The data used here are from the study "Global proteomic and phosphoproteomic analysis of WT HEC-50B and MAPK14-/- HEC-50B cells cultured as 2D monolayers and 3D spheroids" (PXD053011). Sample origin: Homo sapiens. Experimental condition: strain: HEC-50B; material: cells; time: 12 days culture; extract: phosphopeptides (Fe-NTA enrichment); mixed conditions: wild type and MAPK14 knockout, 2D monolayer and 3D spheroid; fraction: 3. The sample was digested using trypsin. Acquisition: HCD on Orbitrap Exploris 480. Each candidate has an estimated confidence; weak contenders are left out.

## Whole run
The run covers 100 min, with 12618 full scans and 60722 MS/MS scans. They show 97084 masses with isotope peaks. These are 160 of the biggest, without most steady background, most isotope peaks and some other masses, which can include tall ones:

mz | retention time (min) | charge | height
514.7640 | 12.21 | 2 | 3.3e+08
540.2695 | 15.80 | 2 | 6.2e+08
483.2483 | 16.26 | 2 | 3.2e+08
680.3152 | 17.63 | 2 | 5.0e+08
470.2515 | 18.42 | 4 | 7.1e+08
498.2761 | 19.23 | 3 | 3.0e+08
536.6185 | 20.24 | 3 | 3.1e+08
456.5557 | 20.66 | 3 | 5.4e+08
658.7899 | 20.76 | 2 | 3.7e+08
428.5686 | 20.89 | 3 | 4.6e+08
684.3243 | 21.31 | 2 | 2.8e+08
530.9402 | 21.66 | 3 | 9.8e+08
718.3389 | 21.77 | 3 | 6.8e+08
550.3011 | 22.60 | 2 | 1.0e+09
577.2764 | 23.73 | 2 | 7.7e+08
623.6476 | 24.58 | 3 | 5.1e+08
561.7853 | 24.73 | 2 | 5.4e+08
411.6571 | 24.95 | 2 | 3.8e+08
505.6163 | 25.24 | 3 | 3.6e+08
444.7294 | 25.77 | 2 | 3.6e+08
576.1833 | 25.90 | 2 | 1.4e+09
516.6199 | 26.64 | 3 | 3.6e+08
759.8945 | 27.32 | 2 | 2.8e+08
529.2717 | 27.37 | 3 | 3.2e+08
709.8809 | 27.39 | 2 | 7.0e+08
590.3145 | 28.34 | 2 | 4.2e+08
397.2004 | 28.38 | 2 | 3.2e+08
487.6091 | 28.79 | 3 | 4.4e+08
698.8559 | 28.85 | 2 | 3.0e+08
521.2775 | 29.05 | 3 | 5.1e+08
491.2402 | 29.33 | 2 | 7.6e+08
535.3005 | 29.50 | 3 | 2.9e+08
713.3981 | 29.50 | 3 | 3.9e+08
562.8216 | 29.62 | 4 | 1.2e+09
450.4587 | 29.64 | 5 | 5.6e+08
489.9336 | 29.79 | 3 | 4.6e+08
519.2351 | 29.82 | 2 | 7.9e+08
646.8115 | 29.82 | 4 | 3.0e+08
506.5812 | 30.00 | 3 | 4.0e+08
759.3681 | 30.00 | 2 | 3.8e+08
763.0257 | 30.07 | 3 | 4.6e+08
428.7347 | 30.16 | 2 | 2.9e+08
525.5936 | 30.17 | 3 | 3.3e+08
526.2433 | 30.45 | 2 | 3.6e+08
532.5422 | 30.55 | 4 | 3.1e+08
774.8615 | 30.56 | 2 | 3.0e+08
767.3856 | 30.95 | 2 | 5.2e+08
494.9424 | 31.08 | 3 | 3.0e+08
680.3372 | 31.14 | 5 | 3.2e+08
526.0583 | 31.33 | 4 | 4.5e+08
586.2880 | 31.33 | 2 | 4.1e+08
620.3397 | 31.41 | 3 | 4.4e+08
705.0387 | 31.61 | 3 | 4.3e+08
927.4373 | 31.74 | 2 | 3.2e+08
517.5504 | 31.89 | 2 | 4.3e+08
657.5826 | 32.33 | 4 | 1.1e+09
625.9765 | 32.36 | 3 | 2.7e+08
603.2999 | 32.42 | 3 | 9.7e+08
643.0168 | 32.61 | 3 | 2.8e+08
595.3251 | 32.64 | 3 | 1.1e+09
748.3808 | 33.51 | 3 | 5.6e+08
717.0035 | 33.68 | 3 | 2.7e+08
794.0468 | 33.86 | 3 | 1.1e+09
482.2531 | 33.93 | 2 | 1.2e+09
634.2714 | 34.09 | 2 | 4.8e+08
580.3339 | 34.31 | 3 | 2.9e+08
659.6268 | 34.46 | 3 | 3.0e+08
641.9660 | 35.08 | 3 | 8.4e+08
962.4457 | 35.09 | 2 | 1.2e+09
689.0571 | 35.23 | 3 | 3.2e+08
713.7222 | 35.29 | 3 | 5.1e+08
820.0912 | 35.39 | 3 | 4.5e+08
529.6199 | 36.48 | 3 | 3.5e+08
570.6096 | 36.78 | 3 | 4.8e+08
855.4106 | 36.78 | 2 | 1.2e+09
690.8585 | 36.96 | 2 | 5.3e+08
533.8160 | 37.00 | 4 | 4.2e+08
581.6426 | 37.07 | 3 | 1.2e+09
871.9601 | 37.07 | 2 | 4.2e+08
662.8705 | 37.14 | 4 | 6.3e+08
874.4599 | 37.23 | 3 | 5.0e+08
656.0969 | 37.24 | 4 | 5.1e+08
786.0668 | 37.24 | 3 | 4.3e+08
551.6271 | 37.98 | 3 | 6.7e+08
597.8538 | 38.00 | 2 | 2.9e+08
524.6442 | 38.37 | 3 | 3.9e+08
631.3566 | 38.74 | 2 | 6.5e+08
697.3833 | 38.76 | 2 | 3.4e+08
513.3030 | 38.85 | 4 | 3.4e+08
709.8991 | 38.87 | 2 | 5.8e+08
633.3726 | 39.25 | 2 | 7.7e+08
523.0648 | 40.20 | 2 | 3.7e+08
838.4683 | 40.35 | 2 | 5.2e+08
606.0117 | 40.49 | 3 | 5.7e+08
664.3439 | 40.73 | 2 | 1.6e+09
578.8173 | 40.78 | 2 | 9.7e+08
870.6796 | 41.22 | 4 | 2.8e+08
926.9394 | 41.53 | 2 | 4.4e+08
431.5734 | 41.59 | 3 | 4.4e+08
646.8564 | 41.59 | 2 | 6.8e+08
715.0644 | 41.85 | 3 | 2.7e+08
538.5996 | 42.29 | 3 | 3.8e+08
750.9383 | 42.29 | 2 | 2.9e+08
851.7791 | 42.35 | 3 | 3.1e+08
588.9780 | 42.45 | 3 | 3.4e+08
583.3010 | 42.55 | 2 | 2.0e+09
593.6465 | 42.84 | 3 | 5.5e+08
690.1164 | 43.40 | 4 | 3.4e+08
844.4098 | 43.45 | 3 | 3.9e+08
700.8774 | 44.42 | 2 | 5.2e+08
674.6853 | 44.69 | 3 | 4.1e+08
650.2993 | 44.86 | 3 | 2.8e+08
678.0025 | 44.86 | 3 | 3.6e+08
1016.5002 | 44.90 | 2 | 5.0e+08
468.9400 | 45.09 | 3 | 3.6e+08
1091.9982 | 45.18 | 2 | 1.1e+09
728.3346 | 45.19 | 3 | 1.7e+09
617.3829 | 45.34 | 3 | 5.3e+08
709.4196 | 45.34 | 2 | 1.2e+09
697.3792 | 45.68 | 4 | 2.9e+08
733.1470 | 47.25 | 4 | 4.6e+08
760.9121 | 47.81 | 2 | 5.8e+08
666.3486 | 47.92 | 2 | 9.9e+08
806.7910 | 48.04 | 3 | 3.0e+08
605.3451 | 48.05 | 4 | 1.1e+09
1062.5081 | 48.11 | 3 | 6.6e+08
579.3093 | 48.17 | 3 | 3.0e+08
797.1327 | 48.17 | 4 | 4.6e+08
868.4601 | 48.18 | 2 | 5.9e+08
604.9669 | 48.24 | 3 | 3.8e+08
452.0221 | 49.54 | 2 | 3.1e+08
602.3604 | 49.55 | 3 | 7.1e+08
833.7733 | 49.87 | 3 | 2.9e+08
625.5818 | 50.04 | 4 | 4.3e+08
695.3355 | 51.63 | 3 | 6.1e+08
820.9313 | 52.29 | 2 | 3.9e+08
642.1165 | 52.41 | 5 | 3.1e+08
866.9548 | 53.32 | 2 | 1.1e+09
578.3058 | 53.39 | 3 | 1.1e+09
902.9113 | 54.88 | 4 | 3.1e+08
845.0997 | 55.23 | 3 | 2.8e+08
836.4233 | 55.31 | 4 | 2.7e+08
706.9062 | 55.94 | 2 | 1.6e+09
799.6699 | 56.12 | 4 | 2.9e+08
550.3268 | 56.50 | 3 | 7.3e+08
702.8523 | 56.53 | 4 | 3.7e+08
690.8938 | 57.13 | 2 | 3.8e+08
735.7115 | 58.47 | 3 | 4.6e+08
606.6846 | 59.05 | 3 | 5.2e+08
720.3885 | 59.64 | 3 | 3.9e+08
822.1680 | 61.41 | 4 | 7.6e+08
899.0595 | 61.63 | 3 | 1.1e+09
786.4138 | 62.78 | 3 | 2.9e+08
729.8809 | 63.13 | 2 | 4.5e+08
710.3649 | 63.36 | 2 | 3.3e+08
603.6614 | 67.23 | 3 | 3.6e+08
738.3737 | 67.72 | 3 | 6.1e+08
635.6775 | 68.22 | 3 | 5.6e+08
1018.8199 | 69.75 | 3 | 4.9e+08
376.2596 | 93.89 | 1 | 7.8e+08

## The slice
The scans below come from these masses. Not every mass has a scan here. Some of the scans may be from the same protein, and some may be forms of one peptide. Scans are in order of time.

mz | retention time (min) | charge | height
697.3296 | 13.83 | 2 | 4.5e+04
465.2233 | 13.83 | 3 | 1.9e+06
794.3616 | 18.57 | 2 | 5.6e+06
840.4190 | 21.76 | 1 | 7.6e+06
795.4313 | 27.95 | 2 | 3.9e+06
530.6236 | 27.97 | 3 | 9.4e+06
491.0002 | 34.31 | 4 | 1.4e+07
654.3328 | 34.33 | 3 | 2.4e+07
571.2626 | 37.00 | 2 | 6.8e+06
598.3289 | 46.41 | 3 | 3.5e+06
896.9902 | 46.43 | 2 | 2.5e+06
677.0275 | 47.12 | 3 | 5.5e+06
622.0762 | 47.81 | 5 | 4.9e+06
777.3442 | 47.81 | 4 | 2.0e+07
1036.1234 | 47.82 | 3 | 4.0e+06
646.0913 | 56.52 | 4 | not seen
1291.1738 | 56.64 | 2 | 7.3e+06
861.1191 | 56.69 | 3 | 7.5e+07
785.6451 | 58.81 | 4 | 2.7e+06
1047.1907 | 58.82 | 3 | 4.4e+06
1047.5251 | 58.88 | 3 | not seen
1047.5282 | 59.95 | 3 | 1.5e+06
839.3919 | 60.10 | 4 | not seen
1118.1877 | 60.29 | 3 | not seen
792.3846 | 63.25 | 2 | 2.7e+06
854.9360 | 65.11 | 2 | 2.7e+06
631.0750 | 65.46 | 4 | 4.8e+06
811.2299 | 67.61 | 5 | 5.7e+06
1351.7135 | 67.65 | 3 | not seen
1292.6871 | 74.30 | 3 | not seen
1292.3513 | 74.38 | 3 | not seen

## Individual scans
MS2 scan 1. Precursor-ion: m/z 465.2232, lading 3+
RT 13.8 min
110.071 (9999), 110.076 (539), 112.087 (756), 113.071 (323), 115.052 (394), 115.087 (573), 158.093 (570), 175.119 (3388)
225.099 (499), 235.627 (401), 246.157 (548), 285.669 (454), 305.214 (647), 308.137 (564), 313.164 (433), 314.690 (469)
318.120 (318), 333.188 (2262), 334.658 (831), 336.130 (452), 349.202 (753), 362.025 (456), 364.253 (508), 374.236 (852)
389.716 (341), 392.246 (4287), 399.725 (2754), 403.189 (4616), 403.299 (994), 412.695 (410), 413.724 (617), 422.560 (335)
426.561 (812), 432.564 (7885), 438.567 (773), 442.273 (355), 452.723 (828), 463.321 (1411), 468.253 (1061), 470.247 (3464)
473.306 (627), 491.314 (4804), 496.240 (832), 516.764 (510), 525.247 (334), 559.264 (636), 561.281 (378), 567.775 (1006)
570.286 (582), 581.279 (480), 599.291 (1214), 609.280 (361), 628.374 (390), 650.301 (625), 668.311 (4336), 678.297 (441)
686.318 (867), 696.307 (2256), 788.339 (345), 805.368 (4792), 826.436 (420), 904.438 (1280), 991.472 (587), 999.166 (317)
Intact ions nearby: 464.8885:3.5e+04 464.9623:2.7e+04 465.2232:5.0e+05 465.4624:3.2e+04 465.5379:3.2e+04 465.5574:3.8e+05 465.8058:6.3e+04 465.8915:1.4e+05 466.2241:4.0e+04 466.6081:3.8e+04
Sequence: [+304.2071]-SVHS[+79.9663]EHSAR, firm, 99%
From: Protein transport protein Sec16A (SEC16A, O15027)
Peaks accounted for: y1+ = 175.119 | y2+ = 246.157 | y3+ = 333.188 | y4+ = 470.247 | y4++ = 235.627 | y5+ = 599.291 | b1+ = 392.246 | b2+ = 491.314 | b3+ = 628.374 | b3++ = 314.690 | y1-NH3+ = 158.093 | y5-H2O+ = 581.279 | y6-H3PO4+ = 668.311 | y6-H3PO4++ = 334.658 | y7-H3PO4+ = 805.368 | y7-H3PO4++ = 403.189 | y8-H3PO4+ = 904.438 | y8-H3PO4++ = 452.723 | b2-H2O+ = 473.306 | b4-H3PO4++ = 349.202 | b5-H3PO4+ = 826.436 | b5-H3PO4++ = 413.724 | b8-H3PO4++ = 561.281 | a1+ = 364.253 | a2+ = 463.321 | precursor-H3PO4+++ = 432.564 | internal-HS = 225.099 | immonium H = 110.071 | immonium R-NH3 = 112.087 | whole tag = 305.214

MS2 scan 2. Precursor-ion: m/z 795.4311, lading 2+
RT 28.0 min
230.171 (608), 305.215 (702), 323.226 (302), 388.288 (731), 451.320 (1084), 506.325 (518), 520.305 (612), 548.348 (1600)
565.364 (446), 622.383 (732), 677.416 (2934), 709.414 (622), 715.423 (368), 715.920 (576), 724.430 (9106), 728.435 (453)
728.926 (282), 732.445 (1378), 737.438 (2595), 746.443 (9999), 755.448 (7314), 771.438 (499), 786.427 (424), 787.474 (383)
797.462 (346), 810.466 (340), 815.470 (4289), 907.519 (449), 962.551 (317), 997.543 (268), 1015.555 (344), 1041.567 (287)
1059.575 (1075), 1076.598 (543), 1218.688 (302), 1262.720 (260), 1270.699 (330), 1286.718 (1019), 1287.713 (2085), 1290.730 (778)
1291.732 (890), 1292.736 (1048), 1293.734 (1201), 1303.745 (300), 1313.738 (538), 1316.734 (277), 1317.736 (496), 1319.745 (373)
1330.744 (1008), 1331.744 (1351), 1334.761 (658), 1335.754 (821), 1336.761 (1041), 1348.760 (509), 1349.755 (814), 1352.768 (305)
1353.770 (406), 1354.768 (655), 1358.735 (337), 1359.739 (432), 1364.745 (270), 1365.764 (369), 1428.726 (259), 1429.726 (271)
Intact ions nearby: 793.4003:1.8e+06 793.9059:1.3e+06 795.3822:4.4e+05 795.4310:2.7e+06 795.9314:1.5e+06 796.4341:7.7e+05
Sequence: [+304.2071]-SRPTS[+79.9663]PEK[+304.2071], good, 90% or [+304.2071]-SRPT[+79.9663]SPEK[+304.2071], speculative, 5%
From: Protein transport protein Sec16A (SEC16A, O15027)
Peaks accounted for, assuming the first: y1+ = 451.320 | y3+ = 677.416 | b2+ = 548.348 | b4+ = 746.443 | b4-H2O+ = 728.435 | b5-H3PO4+ = 815.470 | b7-H3PO4+ = 1041.567 | precursor-H2O++ = 786.427 | whole tag = 305.215

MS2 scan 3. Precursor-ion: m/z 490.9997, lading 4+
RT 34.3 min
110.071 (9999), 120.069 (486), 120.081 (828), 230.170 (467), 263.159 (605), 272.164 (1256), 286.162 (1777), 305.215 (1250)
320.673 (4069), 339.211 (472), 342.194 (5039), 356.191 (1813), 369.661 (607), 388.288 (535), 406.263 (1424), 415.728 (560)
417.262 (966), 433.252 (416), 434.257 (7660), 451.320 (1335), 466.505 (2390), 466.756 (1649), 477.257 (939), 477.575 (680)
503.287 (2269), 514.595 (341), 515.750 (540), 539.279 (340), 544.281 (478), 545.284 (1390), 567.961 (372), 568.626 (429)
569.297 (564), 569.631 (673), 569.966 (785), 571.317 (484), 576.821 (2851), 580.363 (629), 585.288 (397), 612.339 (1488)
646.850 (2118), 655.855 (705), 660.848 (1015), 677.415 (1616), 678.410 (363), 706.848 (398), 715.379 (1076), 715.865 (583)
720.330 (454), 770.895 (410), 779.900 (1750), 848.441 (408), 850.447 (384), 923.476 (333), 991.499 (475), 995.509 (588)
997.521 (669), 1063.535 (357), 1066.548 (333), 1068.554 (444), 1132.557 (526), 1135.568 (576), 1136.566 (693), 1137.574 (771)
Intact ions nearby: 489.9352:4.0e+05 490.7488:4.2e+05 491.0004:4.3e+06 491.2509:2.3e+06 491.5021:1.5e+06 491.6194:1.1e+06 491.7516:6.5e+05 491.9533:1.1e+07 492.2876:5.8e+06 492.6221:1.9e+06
Sequence: [+304.2071]-EHS[+79.9663]AFGDRPEK[+304.2071], firm, 99%
From: Protein transport protein Sec16A (SEC16A, O15027)
Peaks accounted for: y1+ = 451.320 | y2+ = 580.363 | y3+ = 677.415 | y3++ = 339.211 | y4++ = 417.262 | y6++ = 503.287 | y7++ = 576.821 | y8++ = 612.339 | b1+ = 434.257 | b2+ = 571.317 | b2++ = 286.162 | b3++ = 369.661 | y9-H3PO4++ = 646.850 | y10-H3PO4++ = 715.379 | b3-H3PO4++ = 320.673 | b4-H3PO4++ = 356.191 | b7-H3PO4++ = 515.750 | b10-H3PO4++ = 706.848 | a1+ = 406.263 | precursor-H3PO4++++ = 466.505 | immonium H = 110.071 | immonium F = 120.081 | whole tag = 305.215 | precursor-H3PO4++++ isotope = 466.756

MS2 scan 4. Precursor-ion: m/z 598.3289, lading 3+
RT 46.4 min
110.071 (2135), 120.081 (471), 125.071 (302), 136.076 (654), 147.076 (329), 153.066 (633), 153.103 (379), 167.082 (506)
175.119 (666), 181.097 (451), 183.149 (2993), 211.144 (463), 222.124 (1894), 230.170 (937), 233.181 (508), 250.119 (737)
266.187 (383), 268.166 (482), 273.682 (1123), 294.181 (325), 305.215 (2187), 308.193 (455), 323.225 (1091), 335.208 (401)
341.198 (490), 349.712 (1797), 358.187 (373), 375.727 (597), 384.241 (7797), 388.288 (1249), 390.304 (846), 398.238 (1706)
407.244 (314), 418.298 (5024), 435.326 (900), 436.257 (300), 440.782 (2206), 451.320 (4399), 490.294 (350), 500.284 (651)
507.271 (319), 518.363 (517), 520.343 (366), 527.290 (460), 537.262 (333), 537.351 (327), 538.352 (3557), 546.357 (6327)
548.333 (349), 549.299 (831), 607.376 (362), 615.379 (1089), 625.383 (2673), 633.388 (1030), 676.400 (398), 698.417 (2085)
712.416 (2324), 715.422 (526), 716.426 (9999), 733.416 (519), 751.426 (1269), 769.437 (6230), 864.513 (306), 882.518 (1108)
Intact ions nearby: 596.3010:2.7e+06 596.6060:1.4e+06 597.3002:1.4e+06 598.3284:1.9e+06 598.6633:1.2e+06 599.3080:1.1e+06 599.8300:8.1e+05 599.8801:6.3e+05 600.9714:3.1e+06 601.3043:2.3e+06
Sequence: [+304.2071]-LQST[+79.9663]PLGSSSK[+304.2071], good, 95%
From: Protein transport protein Sec16A (SEC16A, O15027)
Peaks accounted for: y1+ = 451.320 | y2+ = 538.352 | y3+ = 625.383 | y4+ = 712.416 | y5+ = 769.437 | y6+ = 882.518 | y7++ = 490.294 | b1+ = 418.298 | b2+ = 546.357 | b3+ = 633.388 | y2-H2O+ = 520.343 | y3-H2O+ = 607.376 | y5-H2O+ = 751.426 | y6-H2O+ = 864.513 | b3-H2O+ = 615.379 | b4-H3PO4+ = 716.426 | a1+ = 390.304 | a2+ = 518.363 | internal-PL-CO = 183.149 | internal-PL = 211.144 | internal-PLG = 268.166 | whole tag = 305.215

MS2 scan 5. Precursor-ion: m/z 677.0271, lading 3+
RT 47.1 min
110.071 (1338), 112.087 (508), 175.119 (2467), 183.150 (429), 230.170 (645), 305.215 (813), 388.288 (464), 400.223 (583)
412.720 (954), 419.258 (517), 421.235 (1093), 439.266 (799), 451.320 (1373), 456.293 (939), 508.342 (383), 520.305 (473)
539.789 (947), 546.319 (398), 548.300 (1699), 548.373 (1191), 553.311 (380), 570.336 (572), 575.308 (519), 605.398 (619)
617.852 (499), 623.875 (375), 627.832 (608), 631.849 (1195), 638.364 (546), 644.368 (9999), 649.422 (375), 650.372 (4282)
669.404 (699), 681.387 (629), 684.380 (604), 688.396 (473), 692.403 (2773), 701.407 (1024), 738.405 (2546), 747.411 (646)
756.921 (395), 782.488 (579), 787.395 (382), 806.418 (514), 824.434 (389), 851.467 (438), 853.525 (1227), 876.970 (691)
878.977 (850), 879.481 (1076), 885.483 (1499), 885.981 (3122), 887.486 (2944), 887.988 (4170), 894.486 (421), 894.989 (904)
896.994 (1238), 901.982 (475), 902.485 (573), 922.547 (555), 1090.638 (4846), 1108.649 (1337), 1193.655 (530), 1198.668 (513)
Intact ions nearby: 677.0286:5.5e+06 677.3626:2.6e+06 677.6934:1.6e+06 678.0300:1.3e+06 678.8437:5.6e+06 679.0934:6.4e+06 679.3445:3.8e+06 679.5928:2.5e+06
Sequence: [+304.2071]-NEHRPAS[+79.9663]ALVNPLAR, firm, 99%
From: Protein transport protein Sec16A (SEC16A, O15027)
Peaks accounted for: y1+ = 175.119 | y4+ = 456.293 | y5+ = 570.336 | y6+ = 669.404 | y7+ = 782.488 | y8+ = 853.525 | b1+ = 419.258 | b2+ = 548.300 | b4++ = 421.235 | b11++ = 787.395 | y4-NH3+ = 439.266 | y5-NH3+ = 553.311 | y9-H3PO4+ = 922.547 | y11-H3PO4+ = 1090.638 | y12-H3PO4++ = 623.875 | y13-H3PO4++ = 692.403 | y14-H3PO4++ = 756.921 | b4-NH3+ = 824.434 | b4-NH3++ = 412.720 | b7-H3PO4++ = 539.789 | b8-H3PO4++ = 575.308 | b9-H3PO4++ = 631.849 | b10-H3PO4++ = 681.387 | b11-H3PO4++ = 738.405 | a2+ = 520.305 | precursor-H3PO4+++ = 644.368 | immonium H = 110.071 | immonium R-NH3 = 112.087 | whole tag = 305.215

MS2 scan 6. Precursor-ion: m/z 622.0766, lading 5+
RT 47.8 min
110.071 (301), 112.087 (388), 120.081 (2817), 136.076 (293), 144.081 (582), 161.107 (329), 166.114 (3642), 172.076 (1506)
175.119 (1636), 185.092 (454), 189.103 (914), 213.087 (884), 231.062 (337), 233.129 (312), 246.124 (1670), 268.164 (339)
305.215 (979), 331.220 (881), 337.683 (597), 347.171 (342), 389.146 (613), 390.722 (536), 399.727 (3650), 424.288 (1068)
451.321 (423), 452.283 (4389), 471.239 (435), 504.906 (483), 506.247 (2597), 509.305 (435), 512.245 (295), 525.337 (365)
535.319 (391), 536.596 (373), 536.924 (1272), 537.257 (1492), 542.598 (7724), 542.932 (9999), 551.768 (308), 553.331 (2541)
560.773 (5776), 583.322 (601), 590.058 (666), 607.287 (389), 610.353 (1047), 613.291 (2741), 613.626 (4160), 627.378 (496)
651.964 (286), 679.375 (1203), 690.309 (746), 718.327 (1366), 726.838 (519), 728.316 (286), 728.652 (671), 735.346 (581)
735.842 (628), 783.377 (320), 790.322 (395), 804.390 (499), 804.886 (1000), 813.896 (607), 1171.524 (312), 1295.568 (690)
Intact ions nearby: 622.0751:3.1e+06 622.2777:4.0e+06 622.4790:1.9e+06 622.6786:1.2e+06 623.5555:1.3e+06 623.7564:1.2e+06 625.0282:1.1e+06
Sequence: [+304.2071]-FTGS[+79.9663]FDDDPDPHRDPYGEEVDRR, firm, 99%
From: Protein transport protein Sec16A (SEC16A, O15027)
Peaks accounted for: y1+ = 175.119 | y2+ = 331.220 | y2++ = 166.114 | y5++ = 337.683 | y8++ = 512.245 | y9++ = 560.773 | y13+++ = 542.598 | y15+++ = 613.291 | y18+++ = 728.316 | b1+ = 452.283 | b2+ = 553.331 | b3+ = 610.353 | y9-H2O++ = 551.768 | y13-H2O++ = 804.390 | y13-NH3++ = 804.886 | b2-H2O+ = 535.319 | b4-H3PO4+ = 679.375 | b8-H3PO4+ = 1171.524 | a1+ = 424.288 | a2+ = 525.337 | internal-DP-CO = 185.092 | internal-DP = 213.087 | internal-DD = 231.062 | internal-DPHR = 506.247 | internal-PDPHRD = 718.327 | immonium H = 110.071 | immonium R-NH3 = 112.087 | immonium F = 120.081 | immonium Y = 136.076 | whole tag = 305.215 | y13+++ isotope = 542.932 | y15+++ isotope = 613.626 | y18+++ isotope = 728.652

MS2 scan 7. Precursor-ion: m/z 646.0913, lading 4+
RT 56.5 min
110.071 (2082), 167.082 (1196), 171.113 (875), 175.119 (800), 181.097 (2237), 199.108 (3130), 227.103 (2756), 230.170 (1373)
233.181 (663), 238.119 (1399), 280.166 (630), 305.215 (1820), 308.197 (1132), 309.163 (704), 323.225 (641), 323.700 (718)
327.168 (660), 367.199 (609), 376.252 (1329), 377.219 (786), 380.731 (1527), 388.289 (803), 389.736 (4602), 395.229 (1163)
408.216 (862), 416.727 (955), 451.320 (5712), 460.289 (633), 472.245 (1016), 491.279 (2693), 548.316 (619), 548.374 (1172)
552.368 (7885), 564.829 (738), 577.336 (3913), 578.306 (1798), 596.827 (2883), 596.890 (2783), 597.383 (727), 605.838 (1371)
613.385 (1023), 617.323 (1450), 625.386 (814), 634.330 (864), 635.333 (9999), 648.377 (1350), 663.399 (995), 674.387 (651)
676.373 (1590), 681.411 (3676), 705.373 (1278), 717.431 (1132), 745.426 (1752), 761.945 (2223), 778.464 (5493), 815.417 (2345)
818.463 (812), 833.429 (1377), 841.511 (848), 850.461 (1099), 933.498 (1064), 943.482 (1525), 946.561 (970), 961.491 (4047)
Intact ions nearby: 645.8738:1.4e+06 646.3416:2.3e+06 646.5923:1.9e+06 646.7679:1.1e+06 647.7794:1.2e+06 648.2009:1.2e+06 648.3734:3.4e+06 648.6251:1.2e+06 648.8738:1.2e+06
Sequence: [+304.2071]-ADSGPTQPPLSLS[+79.9663]PAPETK[+304.2071], good, 85% or [+304.2071]-ADSGPTQPPLS[+79.9663]LSPAPETK[+304.2071], speculative, 10%
From: Protein transport protein Sec16A (SEC16A, O15027)
Peaks accounted for, assuming the first: y1+ = 451.320 | y2+ = 552.368 | y3+ = 681.411 | y4+ = 778.464 | y4++ = 389.736 | y6+ = 946.561 | b1+ = 376.252 | b2+ = 491.279 | b3+ = 578.306 | b4+ = 635.333 | b6+ = 833.429 | b7+ = 961.491 | y3-H2O+ = 663.399 | y4-H2O++ = 380.731 | y8-H3PO4++ = 564.829 | y10-NH3++ = 705.373 | y12-H3PO4++ = 761.945 | b4-H2O+ = 617.323 | b6-H2O+ = 815.417 | b7-H2O+ = 943.482 | a7+ = 933.498 | internal-PT-CO = 171.113 | internal-PT-H2O = 181.097 | internal-PT = 199.108 | internal-PE = 227.103 | internal-PPL = 308.197 | internal-PTQ = 327.168 | internal-PPLS = 395.229 | whole tag = 305.215

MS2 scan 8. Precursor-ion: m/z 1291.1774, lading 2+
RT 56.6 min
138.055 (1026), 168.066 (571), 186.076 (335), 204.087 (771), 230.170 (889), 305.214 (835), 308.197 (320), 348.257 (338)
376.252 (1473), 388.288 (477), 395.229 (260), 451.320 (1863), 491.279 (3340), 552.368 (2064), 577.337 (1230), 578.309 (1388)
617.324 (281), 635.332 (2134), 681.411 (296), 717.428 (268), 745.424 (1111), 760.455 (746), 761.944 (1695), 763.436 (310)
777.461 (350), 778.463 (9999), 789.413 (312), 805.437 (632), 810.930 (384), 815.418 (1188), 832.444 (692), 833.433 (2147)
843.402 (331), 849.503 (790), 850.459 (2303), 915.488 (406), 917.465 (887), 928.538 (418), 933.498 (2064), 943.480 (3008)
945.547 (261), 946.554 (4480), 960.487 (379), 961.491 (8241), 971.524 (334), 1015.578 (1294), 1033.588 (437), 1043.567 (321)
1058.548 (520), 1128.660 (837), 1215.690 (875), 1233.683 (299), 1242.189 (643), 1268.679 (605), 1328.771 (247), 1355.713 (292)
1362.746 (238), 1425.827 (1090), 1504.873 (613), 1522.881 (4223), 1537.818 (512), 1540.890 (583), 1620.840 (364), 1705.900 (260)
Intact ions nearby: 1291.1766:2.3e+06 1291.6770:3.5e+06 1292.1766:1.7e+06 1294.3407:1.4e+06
The same neutral mass as scan 7, in a different charge state and at about the same time. The peaks in common include scan 7's b4+, b6+, b7+, y1+, y2+, y3+, y4+ and y6+.
Sequence: [+304.2071]-ADSGPTQPPLSLS[+79.9663]PAPETK[+304.2071], firm, 99%
From: Protein transport protein Sec16A (SEC16A, O15027)
Peaks accounted for: y1+ = 451.320 | y2+ = 552.368 | y3+ = 681.411 | y4+ = 778.463 | y5+ = 849.503 | y6+ = 946.554 | y12++ = 810.930 | b1+ = 376.252 | b2+ = 491.279 | b3+ = 578.309 | b4+ = 635.332 | b6+ = 833.433 | b7+ = 961.491 | b8+ = 1058.548 | b10+ = 1268.679 | b11+ = 1355.713 | y4-H2O+ = 760.455 | y6-H2O+ = 928.538 | y7-H3PO4+ = 1015.578 | y8-H3PO4+ = 1128.660 | y9-H3PO4+ = 1215.690 | y10-H3PO4+ = 1328.771 | y11-H3PO4+ = 1425.827 | y12-H3PO4+ = 1522.881 | y12-H3PO4++ = 761.944 | b4-H2O+ = 617.324 | b6-H2O+ = 815.418 | b7-H2O+ = 943.480 | b13-H3PO4+ = 1537.818 | b15-H3PO4+ = 1705.900 | a1+ = 348.257 | a6+ = 805.437 | a7+ = 933.498 | precursor-H3PO4++ = 1242.189 | internal-PPL = 308.197 | internal-PPLS = 395.229 | whole tag = 305.214

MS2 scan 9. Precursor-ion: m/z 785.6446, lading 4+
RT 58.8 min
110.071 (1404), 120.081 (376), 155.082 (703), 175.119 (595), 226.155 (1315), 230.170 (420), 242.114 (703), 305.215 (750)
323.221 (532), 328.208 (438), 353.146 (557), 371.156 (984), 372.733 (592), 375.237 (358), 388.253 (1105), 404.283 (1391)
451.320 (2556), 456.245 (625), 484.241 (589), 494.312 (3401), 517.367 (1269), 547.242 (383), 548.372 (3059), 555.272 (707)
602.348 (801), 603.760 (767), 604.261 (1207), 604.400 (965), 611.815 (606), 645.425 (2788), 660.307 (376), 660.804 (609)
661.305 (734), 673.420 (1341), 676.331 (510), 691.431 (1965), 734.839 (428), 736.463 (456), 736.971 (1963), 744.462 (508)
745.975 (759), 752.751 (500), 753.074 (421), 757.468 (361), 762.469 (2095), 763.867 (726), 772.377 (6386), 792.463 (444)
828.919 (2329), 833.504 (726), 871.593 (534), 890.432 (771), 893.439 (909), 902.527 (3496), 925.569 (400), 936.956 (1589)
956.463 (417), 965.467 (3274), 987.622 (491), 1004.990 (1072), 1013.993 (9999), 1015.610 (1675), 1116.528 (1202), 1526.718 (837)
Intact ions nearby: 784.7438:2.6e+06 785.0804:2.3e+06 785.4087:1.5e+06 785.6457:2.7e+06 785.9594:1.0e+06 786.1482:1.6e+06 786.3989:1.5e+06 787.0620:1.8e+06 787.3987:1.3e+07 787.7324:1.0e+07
Sequence: [+304.2071]-VLSSAAS[+79.9663]LPGSELPSSRPEGSQGGELSR, firm, 99%
From: Protein transport protein Sec16A (SEC16A, O15027)
Peaks accounted for: y1+ = 175.119 | y3+ = 375.237 | y9+ = 890.432 | y11+ = 1116.528 | y15++ = 772.377 | y16++ = 828.919 | y17++ = 893.439 | y18++ = 936.956 | y19++ = 965.467 | y20++ = 1013.993 | y20+++ = 676.331 | b1+ = 404.283 | b2+ = 517.367 | b3+ = 604.400 | b4+ = 691.431 | b5+ = 762.469 | b6+ = 833.504 | y15-NH3+ = 1526.718 | y15-NH3++ = 763.867 | y19-H2O++ = 956.463 | y20-H2O++ = 1004.990 | b4-H2O+ = 673.420 | b5-H2O+ = 744.462 | b7-H3PO4+ = 902.527 | b8-H3PO4+ = 1015.610 | internal-PG = 155.082 | internal-PGS = 242.114 | internal-PGSE = 371.156 | internal-PGSEL = 484.241 | whole tag = 305.215

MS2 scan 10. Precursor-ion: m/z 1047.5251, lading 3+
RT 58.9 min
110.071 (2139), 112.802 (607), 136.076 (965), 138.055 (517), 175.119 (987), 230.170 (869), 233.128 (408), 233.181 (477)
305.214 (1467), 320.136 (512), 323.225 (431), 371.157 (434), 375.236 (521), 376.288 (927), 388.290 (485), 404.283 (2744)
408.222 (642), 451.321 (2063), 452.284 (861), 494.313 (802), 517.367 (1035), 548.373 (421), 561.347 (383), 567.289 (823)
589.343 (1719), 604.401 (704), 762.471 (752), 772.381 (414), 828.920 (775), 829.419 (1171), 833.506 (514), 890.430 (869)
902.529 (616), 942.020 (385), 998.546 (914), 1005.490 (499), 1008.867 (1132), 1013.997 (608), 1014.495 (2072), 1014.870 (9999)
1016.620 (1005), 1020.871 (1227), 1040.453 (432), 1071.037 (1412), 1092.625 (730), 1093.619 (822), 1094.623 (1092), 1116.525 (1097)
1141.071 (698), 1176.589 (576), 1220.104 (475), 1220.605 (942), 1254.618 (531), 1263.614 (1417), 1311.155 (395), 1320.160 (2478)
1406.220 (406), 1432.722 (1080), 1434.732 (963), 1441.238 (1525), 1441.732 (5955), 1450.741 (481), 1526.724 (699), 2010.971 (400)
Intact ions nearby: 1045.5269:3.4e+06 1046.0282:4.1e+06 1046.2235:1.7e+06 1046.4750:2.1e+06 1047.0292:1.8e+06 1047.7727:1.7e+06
Sequence: [+304.2071]-VLSSAAS[+79.9663]LPGSELPSSRPEGSQGGELSR via the M+1 peak, good, 85%
From: Protein transport protein Sec16A (SEC16A, O15027)
Peaks accounted for: y1+ = 175.119 | y3+ = 375.236 | y9+ = 890.430 | y11+ = 1116.525 | y15++ = 772.381 | y16++ = 828.920 | y20++ = 1013.997 | b1+ = 404.283 | b2+ = 517.367 | b3+ = 604.401 | b5+ = 762.471 | b6+ = 833.506 | y12-H2O+ = 1254.618 | y15-NH3+ = 1526.724 | y20-NH3++ = 1005.490 | b7-H3PO4+ = 902.529 | a1+ = 376.288 | whole tag = 305.214 | y16++ isotope = 829.419 | y20++ isotope = 1014.495

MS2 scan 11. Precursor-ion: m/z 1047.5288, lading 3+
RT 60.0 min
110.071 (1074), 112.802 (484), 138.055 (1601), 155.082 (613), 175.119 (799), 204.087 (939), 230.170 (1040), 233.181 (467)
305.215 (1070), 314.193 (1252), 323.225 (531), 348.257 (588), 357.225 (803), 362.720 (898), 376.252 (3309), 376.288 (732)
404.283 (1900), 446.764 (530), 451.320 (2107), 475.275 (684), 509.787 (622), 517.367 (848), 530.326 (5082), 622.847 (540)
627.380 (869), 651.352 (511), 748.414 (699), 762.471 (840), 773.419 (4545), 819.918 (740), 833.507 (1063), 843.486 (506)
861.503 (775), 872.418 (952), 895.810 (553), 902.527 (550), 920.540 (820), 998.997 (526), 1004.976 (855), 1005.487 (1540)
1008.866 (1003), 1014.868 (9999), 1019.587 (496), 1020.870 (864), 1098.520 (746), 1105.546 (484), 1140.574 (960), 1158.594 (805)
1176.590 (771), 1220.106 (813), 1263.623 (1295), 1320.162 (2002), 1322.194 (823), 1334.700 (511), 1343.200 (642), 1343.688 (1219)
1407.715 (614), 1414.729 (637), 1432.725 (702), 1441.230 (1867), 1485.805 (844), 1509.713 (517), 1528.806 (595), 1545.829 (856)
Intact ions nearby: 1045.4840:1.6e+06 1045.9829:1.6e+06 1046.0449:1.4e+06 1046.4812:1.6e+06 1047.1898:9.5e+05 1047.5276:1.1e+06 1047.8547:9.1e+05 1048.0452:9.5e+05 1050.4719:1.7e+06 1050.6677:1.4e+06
Sequence: [+304.2071]-VLSSAASLPGSELPSSRPEGSQGGELS[+79.9663]R via the M+1 peak, fair, 80% or [+304.2071]-VLSSAASLPGSELPSSRPEGS[+79.9663]QGGELSR via the M+1 peak, speculative, 10%
From: Protein transport protein Sec16A (SEC16A, O15027)
Peaks accounted for, assuming the first: y1+ = 175.119 | b1+ = 404.283 | b2+ = 517.367 | b5+ = 762.471 | b6+ = 833.507 | b7+ = 920.540 | b25++ = 1343.200 | y3-H3PO4+ = 357.225 | y9-H3PO4+ = 872.418 | y11-H3PO4+ = 1098.520 | y16-H3PO4++ = 819.918 | y23-H3PO4++ = 1140.574 | b7-H2O+ = 902.527 | a1+ = 376.288 | whole tag = 305.215

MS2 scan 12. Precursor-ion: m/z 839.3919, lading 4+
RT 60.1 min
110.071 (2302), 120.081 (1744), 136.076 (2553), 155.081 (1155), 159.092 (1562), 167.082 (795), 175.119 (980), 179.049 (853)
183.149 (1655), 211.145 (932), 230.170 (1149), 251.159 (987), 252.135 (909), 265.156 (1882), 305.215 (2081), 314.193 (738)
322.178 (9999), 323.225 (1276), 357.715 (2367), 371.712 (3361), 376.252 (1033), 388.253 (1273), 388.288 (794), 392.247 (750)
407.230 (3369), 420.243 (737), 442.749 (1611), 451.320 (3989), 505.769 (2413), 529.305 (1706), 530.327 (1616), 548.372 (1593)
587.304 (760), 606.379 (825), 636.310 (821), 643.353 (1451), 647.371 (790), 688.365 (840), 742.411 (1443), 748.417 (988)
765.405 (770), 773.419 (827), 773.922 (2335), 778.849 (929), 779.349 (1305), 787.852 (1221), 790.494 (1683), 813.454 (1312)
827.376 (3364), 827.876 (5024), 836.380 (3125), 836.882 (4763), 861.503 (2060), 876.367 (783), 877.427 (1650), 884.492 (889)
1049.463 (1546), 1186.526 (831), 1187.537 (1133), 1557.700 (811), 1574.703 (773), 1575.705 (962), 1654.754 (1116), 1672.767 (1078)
Sequence: [+304.2071]-SHNVAAGS[+79.9663]YEAPLPPGSFHGDFAYGTYR via the M+2 peak, good, 95%
From: Protein transport protein Sec16A (SEC16A, O15027)
Peaks accounted for: y1+ = 175.119 | y7+ = 877.427 | y9+ = 1049.463 | y10+ = 1186.526 | y14+ = 1574.703 | y14++ = 787.852 | y15++ = 836.380 | b1+ = 392.247 | b2+ = 529.305 | b2++ = 265.156 | b3+ = 643.353 | b3++ = 322.178 | b4+ = 742.411 | b4++ = 371.712 | b5+ = 813.454 | b5++ = 407.230 | b6+ = 884.492 | b6++ = 442.749 | y14-H2O++ = 778.849 | y14-NH3++ = 779.349 | y15-H2O++ = 827.376 | b8-H3PO4++ = 505.769 | b9-H3PO4++ = 587.304 | internal-PG = 155.081 | internal-PL-CO = 183.149 | internal-PL = 211.145 | internal-PPG = 252.135 | immonium H = 110.071 | immonium F = 120.081 | immonium Y = 136.076 | whole tag = 305.215 | y15-H2O++ isotope = 827.876 | y15++ isotope = 836.882 | y10+ isotope = 1187.537 | y14+ isotope = 1575.705

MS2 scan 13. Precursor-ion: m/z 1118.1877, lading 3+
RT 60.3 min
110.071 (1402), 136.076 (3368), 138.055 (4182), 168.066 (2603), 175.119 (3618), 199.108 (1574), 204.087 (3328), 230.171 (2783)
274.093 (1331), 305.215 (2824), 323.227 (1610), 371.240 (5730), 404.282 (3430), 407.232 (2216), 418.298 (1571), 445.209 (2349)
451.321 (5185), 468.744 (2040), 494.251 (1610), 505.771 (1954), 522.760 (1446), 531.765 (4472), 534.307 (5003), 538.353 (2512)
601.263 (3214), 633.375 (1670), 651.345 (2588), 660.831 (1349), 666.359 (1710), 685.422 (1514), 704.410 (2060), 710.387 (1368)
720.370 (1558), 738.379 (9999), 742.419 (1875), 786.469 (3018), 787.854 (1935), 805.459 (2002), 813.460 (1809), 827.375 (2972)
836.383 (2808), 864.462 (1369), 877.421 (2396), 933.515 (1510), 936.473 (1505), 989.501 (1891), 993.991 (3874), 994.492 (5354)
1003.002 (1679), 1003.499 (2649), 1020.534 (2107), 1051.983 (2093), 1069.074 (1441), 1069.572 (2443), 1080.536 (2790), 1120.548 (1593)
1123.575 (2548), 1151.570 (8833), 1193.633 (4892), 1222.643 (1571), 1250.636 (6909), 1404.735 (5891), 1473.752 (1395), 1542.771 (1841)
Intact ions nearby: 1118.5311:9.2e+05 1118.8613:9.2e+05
Sequence: [+304.2071]-SHNVAAGS[+79.9663]YEAPLPPGSFHGDFAYGTYR, fair, 70% or [+304.2071]-SHNVAAGSY[+79.9663]EAPLPPGSFHGDFAYGTYR, speculative, 20%
From: Protein transport protein Sec16A (SEC16A, O15027)
Peaks accounted for, assuming the first: y1+ = 175.119 | y7+ = 877.421 | y14++ = 787.854 | y15++ = 836.383 | b4+ = 742.419 | b5+ = 813.460 | b5++ = 407.232 | y15-H2O++ = 827.375 | b8-H3PO4++ = 505.771 | immonium H = 110.071 | immonium Y = 136.076 | whole tag = 305.215

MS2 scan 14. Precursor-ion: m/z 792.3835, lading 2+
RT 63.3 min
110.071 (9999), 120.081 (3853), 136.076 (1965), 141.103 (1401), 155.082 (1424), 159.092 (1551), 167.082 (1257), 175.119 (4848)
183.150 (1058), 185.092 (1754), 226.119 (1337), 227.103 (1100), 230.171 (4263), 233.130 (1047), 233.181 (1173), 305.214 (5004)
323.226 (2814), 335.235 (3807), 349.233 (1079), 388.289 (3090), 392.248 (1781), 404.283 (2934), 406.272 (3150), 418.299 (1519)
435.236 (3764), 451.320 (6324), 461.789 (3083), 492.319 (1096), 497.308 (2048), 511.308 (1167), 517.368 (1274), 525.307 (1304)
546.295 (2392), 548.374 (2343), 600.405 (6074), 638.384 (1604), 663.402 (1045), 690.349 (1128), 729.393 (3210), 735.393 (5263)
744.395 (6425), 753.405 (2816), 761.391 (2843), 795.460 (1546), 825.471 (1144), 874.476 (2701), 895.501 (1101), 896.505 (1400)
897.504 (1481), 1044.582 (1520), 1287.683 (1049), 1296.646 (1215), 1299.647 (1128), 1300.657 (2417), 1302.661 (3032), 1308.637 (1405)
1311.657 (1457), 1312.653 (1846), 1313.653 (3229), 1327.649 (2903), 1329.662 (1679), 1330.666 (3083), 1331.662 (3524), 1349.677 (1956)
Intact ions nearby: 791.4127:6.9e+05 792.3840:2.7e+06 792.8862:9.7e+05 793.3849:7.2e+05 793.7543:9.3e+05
Sequence: [+304.2071]-SVFWASS[+79.9663]PYR, fair, 75% or [+304.2071]-SVFWAS[+79.9663]SPYR, speculative, 15%
From: Protein transport protein Sec16A (SEC16A, O15027)
Peaks accounted for, assuming the first: y1+ = 175.119 | y3+ = 435.236 | b1+ = 392.248 | b3+ = 638.384 | b5+ = 895.501 | immonium F = 120.081 | immonium Y = 136.076 | immonium W = 159.092 | whole tag = 305.214

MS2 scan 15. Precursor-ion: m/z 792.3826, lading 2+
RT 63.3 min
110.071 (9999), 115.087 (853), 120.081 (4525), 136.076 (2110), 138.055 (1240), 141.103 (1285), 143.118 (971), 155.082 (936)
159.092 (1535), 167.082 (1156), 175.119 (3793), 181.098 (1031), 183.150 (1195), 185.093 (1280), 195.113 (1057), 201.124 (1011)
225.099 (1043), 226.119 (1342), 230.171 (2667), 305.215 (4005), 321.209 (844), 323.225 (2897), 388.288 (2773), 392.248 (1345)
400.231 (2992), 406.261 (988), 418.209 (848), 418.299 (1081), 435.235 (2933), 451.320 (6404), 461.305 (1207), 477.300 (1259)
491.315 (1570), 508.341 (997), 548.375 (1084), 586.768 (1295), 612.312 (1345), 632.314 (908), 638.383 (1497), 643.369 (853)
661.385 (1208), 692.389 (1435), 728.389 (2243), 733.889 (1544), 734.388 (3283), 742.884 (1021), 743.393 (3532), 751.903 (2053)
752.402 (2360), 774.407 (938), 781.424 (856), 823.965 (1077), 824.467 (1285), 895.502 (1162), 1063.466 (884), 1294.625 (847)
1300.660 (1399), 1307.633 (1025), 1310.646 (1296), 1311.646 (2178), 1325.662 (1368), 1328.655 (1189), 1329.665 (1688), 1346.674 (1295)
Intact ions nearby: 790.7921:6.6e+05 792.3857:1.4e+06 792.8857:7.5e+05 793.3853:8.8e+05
Sequence: [+304.2071]-SVFWASS[+79.9663]PYR, fair, 80% or [+304.2071]-SVFWAS[+79.9663]SPYR, speculative, 20%
From: Protein transport protein Sec16A (SEC16A, O15027)
Peaks accounted for, assuming the first: y1+ = 175.119 | y3+ = 435.235 | b1+ = 392.248 | b2+ = 491.315 | b3+ = 638.383 | b4+ = 824.467 | b5+ = 895.502 | y3-NH3+ = 418.209 | precursor-H3PO4++ = 743.393 | immonium F = 120.081 | immonium Y = 136.076 | immonium W = 159.092 | whole tag = 305.215

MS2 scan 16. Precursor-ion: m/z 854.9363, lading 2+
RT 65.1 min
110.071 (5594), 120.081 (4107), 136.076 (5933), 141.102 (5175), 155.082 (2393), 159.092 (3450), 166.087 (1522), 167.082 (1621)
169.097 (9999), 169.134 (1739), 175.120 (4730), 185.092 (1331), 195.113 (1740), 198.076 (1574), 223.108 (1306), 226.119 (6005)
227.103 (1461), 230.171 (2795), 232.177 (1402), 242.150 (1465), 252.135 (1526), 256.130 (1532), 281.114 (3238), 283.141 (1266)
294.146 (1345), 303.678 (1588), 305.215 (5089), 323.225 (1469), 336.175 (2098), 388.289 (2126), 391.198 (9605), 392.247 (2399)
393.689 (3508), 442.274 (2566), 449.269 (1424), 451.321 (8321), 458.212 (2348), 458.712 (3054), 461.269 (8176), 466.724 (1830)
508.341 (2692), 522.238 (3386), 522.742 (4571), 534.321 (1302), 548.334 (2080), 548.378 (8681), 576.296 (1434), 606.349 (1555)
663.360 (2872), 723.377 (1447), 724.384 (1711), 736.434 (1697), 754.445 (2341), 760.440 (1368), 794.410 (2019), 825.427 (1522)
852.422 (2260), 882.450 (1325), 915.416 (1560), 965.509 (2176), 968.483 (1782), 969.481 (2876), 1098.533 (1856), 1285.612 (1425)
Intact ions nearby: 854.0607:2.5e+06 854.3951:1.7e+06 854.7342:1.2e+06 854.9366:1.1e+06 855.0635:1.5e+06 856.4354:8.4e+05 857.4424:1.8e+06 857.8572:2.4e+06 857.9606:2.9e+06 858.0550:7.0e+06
Sequence: [+304.2071]-SS[+79.9663]PPVLQGPAPAGF, firm, 99%
From: Protein transport protein Sec16A (SEC16A, O15027)
Peaks accounted for: y1+ = 166.087 | y2+ = 223.108 | y3+ = 294.146 | y4+ = 391.198 | b1+ = 392.247 | b5+ = 852.422 | b6+ = 965.509 | b2-H3PO4+ = 461.269 | b5-H3PO4+ = 754.445 | immonium F = 120.081 | whole tag = 305.215

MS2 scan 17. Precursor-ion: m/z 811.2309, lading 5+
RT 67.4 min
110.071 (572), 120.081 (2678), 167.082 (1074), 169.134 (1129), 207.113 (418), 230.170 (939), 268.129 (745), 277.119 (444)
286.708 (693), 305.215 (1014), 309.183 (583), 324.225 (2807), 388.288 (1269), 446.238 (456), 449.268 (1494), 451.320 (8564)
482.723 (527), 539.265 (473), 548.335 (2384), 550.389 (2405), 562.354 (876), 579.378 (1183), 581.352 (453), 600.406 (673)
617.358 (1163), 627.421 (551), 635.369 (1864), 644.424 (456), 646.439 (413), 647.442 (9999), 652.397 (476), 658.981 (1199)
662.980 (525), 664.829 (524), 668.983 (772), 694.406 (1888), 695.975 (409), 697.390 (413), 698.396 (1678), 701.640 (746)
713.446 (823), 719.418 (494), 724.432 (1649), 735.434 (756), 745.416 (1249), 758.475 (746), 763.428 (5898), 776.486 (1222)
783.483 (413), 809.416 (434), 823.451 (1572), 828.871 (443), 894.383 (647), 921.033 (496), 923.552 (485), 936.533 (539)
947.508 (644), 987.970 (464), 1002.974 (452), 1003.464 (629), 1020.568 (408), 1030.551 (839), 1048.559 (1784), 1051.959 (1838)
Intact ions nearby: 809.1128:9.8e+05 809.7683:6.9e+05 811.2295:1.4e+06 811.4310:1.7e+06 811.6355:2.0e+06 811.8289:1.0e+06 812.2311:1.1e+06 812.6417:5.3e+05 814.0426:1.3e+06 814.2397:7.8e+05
Sequence: [+304.2071]-GSVSQPSTPS[+79.9663]PPK[+304.2071]PTGIFQTSANSSFEPVK[+304.2071], fair, 65% or [+304.2071]-GSVSQPSTPSPPK[+304.2071]PTGIFQTS[+79.9663]ANSSFEPVK[+304.2071], speculative, 5% or [+304.2071]-GSVSQPSTPSPPK[+304.2071]PTGIFQTSANS[+79.9663]SFEPVK[+304.2071], speculative, 5%
From: Protein transport protein Sec16A (SEC16A, O15027), if the peptide is right
Peaks accounted for, assuming the first: y1+ = 451.320 | y2+ = 550.389 | y3+ = 647.442 | y3++ = 324.225 | y4+ = 776.486 | y5+ = 923.552 | b2+ = 449.268 | b3+ = 548.335 | b4+ = 635.369 | b5+ = 763.428 | b7+ = 947.508 | b8+ = 1048.559 | y4-H2O+ = 758.475 | b4-H2O+ = 617.358 | b5-H2O+ = 745.416 | b8-H2O+ = 1030.551 | b13-H3PO4++ = 921.033 | a5+ = 735.434 | a8+ = 1020.568 | internal-FE = 277.119 | internal-GIFQ = 446.238 | immonium F = 120.081 | whole tag = 305.215

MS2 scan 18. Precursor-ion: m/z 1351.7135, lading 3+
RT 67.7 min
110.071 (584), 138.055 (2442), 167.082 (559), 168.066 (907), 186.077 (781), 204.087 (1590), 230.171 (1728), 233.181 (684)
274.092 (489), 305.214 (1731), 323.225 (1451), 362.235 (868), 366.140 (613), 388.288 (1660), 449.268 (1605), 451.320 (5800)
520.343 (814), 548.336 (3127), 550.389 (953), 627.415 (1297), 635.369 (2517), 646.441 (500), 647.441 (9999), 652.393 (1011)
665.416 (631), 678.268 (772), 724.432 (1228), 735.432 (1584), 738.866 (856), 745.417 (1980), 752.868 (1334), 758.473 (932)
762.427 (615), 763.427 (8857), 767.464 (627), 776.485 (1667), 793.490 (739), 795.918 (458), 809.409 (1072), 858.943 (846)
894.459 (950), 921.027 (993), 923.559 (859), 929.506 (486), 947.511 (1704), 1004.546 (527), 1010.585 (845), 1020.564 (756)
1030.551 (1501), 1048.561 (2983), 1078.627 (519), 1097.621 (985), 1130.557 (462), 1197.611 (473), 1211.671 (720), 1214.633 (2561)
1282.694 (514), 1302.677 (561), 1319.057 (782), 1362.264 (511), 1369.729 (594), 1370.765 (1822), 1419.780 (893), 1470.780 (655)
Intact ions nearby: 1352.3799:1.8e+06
Sequence: [+304.2071]-GSVSQPSTPS[+79.9663]PPK[+304.2071]PTGIFQTSANSSFEPVK[+304.2071] via the M+1 peak, firm, 98%
From: Protein transport protein Sec16A (SEC16A, O15027)
Peaks accounted for: y1+ = 451.320 | y2+ = 550.389 | y3+ = 647.441 | y4+ = 776.485 | y5+ = 923.559 | y6+ = 1010.585 | y7+ = 1097.621 | y8+ = 1211.671 | y9+ = 1282.694 | y10+ = 1369.729 | y11+ = 1470.780 | y20++ = 1370.765 | b1+ = 362.235 | b2+ = 449.268 | b3+ = 548.336 | b4+ = 635.369 | b5+ = 763.427 | b7+ = 947.511 | b8+ = 1048.561 | y4-H2O+ = 758.473 | b5-H2O+ = 745.417 | b7-H2O+ = 929.506 | b8-H2O+ = 1030.551 | b10-H3PO4+ = 1214.633 | b13-H3PO4++ = 921.027 | a3+ = 520.343 | a5+ = 735.432 | a8+ = 1020.564 | internal-PPK[+304.2071] = 627.415 | whole tag = 305.214

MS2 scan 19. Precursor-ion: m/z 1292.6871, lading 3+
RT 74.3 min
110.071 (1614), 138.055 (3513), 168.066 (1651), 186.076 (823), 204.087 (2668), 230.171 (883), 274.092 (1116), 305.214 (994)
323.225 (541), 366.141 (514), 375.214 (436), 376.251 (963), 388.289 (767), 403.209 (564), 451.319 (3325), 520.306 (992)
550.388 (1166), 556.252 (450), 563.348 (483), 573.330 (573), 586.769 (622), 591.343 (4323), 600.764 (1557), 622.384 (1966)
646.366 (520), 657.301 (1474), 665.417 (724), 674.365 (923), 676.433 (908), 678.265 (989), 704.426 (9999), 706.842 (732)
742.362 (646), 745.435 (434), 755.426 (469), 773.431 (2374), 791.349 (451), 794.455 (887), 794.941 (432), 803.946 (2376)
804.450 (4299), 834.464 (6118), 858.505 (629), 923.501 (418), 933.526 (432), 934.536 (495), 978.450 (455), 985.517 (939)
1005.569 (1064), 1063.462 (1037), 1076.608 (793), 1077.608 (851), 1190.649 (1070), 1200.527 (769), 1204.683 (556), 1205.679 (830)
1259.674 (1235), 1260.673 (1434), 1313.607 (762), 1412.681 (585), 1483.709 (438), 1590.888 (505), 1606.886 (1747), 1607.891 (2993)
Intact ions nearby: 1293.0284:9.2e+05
Sequence: [+304.2071]-AGSALPGFANS[+79.9663]PAGSTSVVLVPPAHGTLVPDGNK[+304.2071] via the M+2 peak, fair, 65% or [+304.2071]-AGSALPGFANSPAGS[+79.9663]TSVVLVPPAHGTLVPDGNK[+304.2071] via the M+2 peak, speculative, 10% or [+304.2071]-AGSALPGFANSPAGSTS[+79.9663]VVLVPPAHGTLVPDGNK[+304.2071] via the M+2 peak, speculative, 10% or [+304.2071]-AGSALPGFANSPAGST[+79.9663]SVVLVPPAHGTLVPDGNK[+304.2071] via the M+2 peak, speculative, 5%
From: Protein transport protein Sec16A (SEC16A, O15027)
Peaks accounted for, assuming the first: y1+ = 451.319 | y3+ = 622.384 | y5+ = 834.464 | y6+ = 933.526 | y9+ = 1204.683 | y12++ = 755.426 | y13+ = 1606.886 | y13++ = 803.946 | b1+ = 376.251 | b3+ = 520.306 | b4+ = 591.343 | b5+ = 704.426 | b7+ = 858.505 | b8+ = 1005.569 | b9+ = 1076.608 | b10+ = 1190.649 | y13-H2O++ = 794.941 | b4-H2O+ = 573.330 | b11-H3PO4+ = 1259.674 | a4+ = 563.348 | a5+ = 676.433 | internal-PPAH = 403.209 | immonium H = 110.071 | whole tag = 305.214 | y13++ isotope = 804.450 | y6+ isotope = 934.536 | b9+ isotope = 1077.608 | y9+ isotope = 1205.679 | b11-H3PO4+ isotope = 1260.673 | y13+ isotope = 1607.891

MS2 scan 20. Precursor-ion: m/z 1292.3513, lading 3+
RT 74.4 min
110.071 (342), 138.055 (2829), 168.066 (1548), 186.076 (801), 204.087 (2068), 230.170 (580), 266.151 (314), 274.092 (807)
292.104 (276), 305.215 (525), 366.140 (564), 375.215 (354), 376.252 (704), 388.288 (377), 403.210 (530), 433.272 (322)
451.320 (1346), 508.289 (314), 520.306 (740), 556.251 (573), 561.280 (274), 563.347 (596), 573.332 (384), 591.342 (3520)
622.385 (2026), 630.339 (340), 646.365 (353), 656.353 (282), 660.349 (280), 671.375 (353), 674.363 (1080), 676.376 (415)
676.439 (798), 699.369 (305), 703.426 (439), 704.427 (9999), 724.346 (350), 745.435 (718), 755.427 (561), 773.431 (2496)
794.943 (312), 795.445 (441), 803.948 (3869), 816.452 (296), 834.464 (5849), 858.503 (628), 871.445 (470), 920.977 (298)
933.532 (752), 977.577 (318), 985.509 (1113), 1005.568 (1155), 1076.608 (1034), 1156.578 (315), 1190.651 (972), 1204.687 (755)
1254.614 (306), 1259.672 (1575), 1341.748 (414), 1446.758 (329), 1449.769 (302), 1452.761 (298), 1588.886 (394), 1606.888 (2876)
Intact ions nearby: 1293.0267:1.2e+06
Sequence: [+304.2071]-AGSALPGFANS[+79.9663]PAGSTSVVLVPPAHGTLVPDGNK[+304.2071] via the M+1 peak, good, 90%
From: Protein transport protein Sec16A (SEC16A, O15027)
Peaks accounted for: y1+ = 451.320 | y3+ = 622.385 | y5+ = 834.464 | y6+ = 933.532 | y9+ = 1204.687 | y10+ = 1341.748 | y10++ = 671.375 | y12++ = 755.427 | y13+ = 1606.888 | y13++ = 803.948 | b1+ = 376.252 | b2+ = 433.272 | b3+ = 520.306 | b4+ = 591.342 | b5+ = 704.427 | b7+ = 858.503 | b8+ = 1005.568 | b9+ = 1076.608 | b10+ = 1190.651 | y5-H2O+ = 816.452 | y13-H2O+ = 1588.886 | y13-H2O++ = 794.943 | b4-H2O+ = 573.332 | b11-H3PO4+ = 1259.672 | a4+ = 563.347 | a8+ = 977.577 | internal-PPA = 266.151 | internal-PPAH = 403.210 | internal-PPAHGT = 561.280 | immonium H = 110.071 | whole tag = 305.215 | y13-H2O++ isotope = 795.445

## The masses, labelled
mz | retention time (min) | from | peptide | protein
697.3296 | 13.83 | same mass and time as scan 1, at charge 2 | [+304.2071]-SVHS[+79.9663]EHSAR | SEC16A
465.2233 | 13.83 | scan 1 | [+304.2071]-SVHS[+79.9663]EHSAR | SEC16A
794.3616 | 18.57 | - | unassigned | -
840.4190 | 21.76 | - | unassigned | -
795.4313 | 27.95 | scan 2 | [+304.2071]-SRPTS[+79.9663]PEK[+304.2071] (site uncertain) | SEC16A
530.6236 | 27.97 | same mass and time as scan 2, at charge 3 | [+304.2071]-SRPTS[+79.9663]PEK[+304.2071] (site uncertain) | SEC16A
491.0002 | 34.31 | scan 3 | [+304.2071]-EHS[+79.9663]AFGDRPEK[+304.2071] | SEC16A
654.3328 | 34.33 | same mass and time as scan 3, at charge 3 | [+304.2071]-EHS[+79.9663]AFGDRPEK[+304.2071] | SEC16A
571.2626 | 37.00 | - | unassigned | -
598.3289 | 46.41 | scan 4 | [+304.2071]-LQST[+79.9663]PLGSSSK[+304.2071] | SEC16A
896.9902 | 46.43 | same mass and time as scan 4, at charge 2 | [+304.2071]-LQST[+79.9663]PLGSSSK[+304.2071] | SEC16A
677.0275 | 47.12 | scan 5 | [+304.2071]-NEHRPAS[+79.9663]ALVNPLAR | SEC16A
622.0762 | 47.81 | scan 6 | [+304.2071]-FTGS[+79.9663]FDDDPDPHRDPYGEEVDRR | SEC16A
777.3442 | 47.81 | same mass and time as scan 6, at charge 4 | [+304.2071]-FTGS[+79.9663]FDDDPDPHRDPYGEEVDRR | SEC16A
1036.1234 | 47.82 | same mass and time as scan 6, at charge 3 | [+304.2071]-FTGS[+79.9663]FDDDPDPHRDPYGEEVDRR | SEC16A
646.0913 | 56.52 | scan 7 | [+304.2071]-ADSGPTQPPLSLS[+79.9663]PAPETK[+304.2071] (site uncertain) | SEC16A
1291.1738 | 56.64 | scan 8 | [+304.2071]-ADSGPTQPPLSLS[+79.9663]PAPETK[+304.2071] | SEC16A
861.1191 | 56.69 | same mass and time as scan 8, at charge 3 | [+304.2071]-ADSGPTQPPLSLS[+79.9663]PAPETK[+304.2071] | SEC16A
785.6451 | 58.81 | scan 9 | [+304.2071]-VLSSAAS[+79.9663]LPGSELPSSRPEGSQGGELSR | SEC16A
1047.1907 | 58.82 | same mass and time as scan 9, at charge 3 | [+304.2071]-VLSSAAS[+79.9663]LPGSELPSSRPEGSQGGELSR | SEC16A
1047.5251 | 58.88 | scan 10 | [+304.2071]-VLSSAAS[+79.9663]LPGSELPSSRPEGSQGGELSR via the M+1 peak | SEC16A
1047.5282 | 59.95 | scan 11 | [+304.2071]-VLSSAASLPGSELPSSRPEGSQGGELS[+79.9663]R via the M+1 peak (site uncertain) | SEC16A
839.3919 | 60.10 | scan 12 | [+304.2071]-SHNVAAGS[+79.9663]YEAPLPPGSFHGDFAYGTYR via the M+2 peak | SEC16A
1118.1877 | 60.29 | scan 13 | [+304.2071]-SHNVAAGS[+79.9663]YEAPLPPGSFHGDFAYGTYR (site uncertain) | SEC16A
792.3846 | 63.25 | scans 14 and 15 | [+304.2071]-SVFWASS[+79.9663]PYR (site uncertain) | SEC16A
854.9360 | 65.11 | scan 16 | [+304.2071]-SS[+79.9663]PPVLQGPAPAGF | SEC16A
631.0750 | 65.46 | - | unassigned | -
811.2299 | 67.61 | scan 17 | [+304.2071]-GSVSQPSTPS[+79.9663]PPK[+304.2071]PTGIFQTSANSSFEPVK[+304.2071] (uncertain) | SEC16A, if the peptide is right
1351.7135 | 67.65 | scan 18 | [+304.2071]-GSVSQPSTPS[+79.9663]PPK[+304.2071]PTGIFQTSANSSFEPVK[+304.2071] via the M+1 peak | SEC16A
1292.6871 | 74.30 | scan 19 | [+304.2071]-AGSALPGFANS[+79.9663]PAGSTSVVLVPPAHGTLVPDGNK[+304.2071] via the M+2 peak (site uncertain) | SEC16A
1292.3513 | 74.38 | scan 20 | [+304.2071]-AGSALPGFANS[+79.9663]PAGSTSVVLVPPAHGTLVPDGNK[+304.2071] via the M+1 peak | SEC16A

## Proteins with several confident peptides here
- Scans 1, 2, 3, 4, 5, 6, 7, 8, 9, 10, 11, 12, 13, 14, 15, 16, 18, 19 and 20: 13 peptides of Protein transport protein Sec16A (SEC16A, O15027). These scans cover residues 23-32, 62-86, 325-339, 586-615, 947-980, 1303-1313, 1324-1355, 1382-1409, 1437-1444, 2071-2089 and 2265-2292 of its 2357 residues. Scan 17 may belong here too.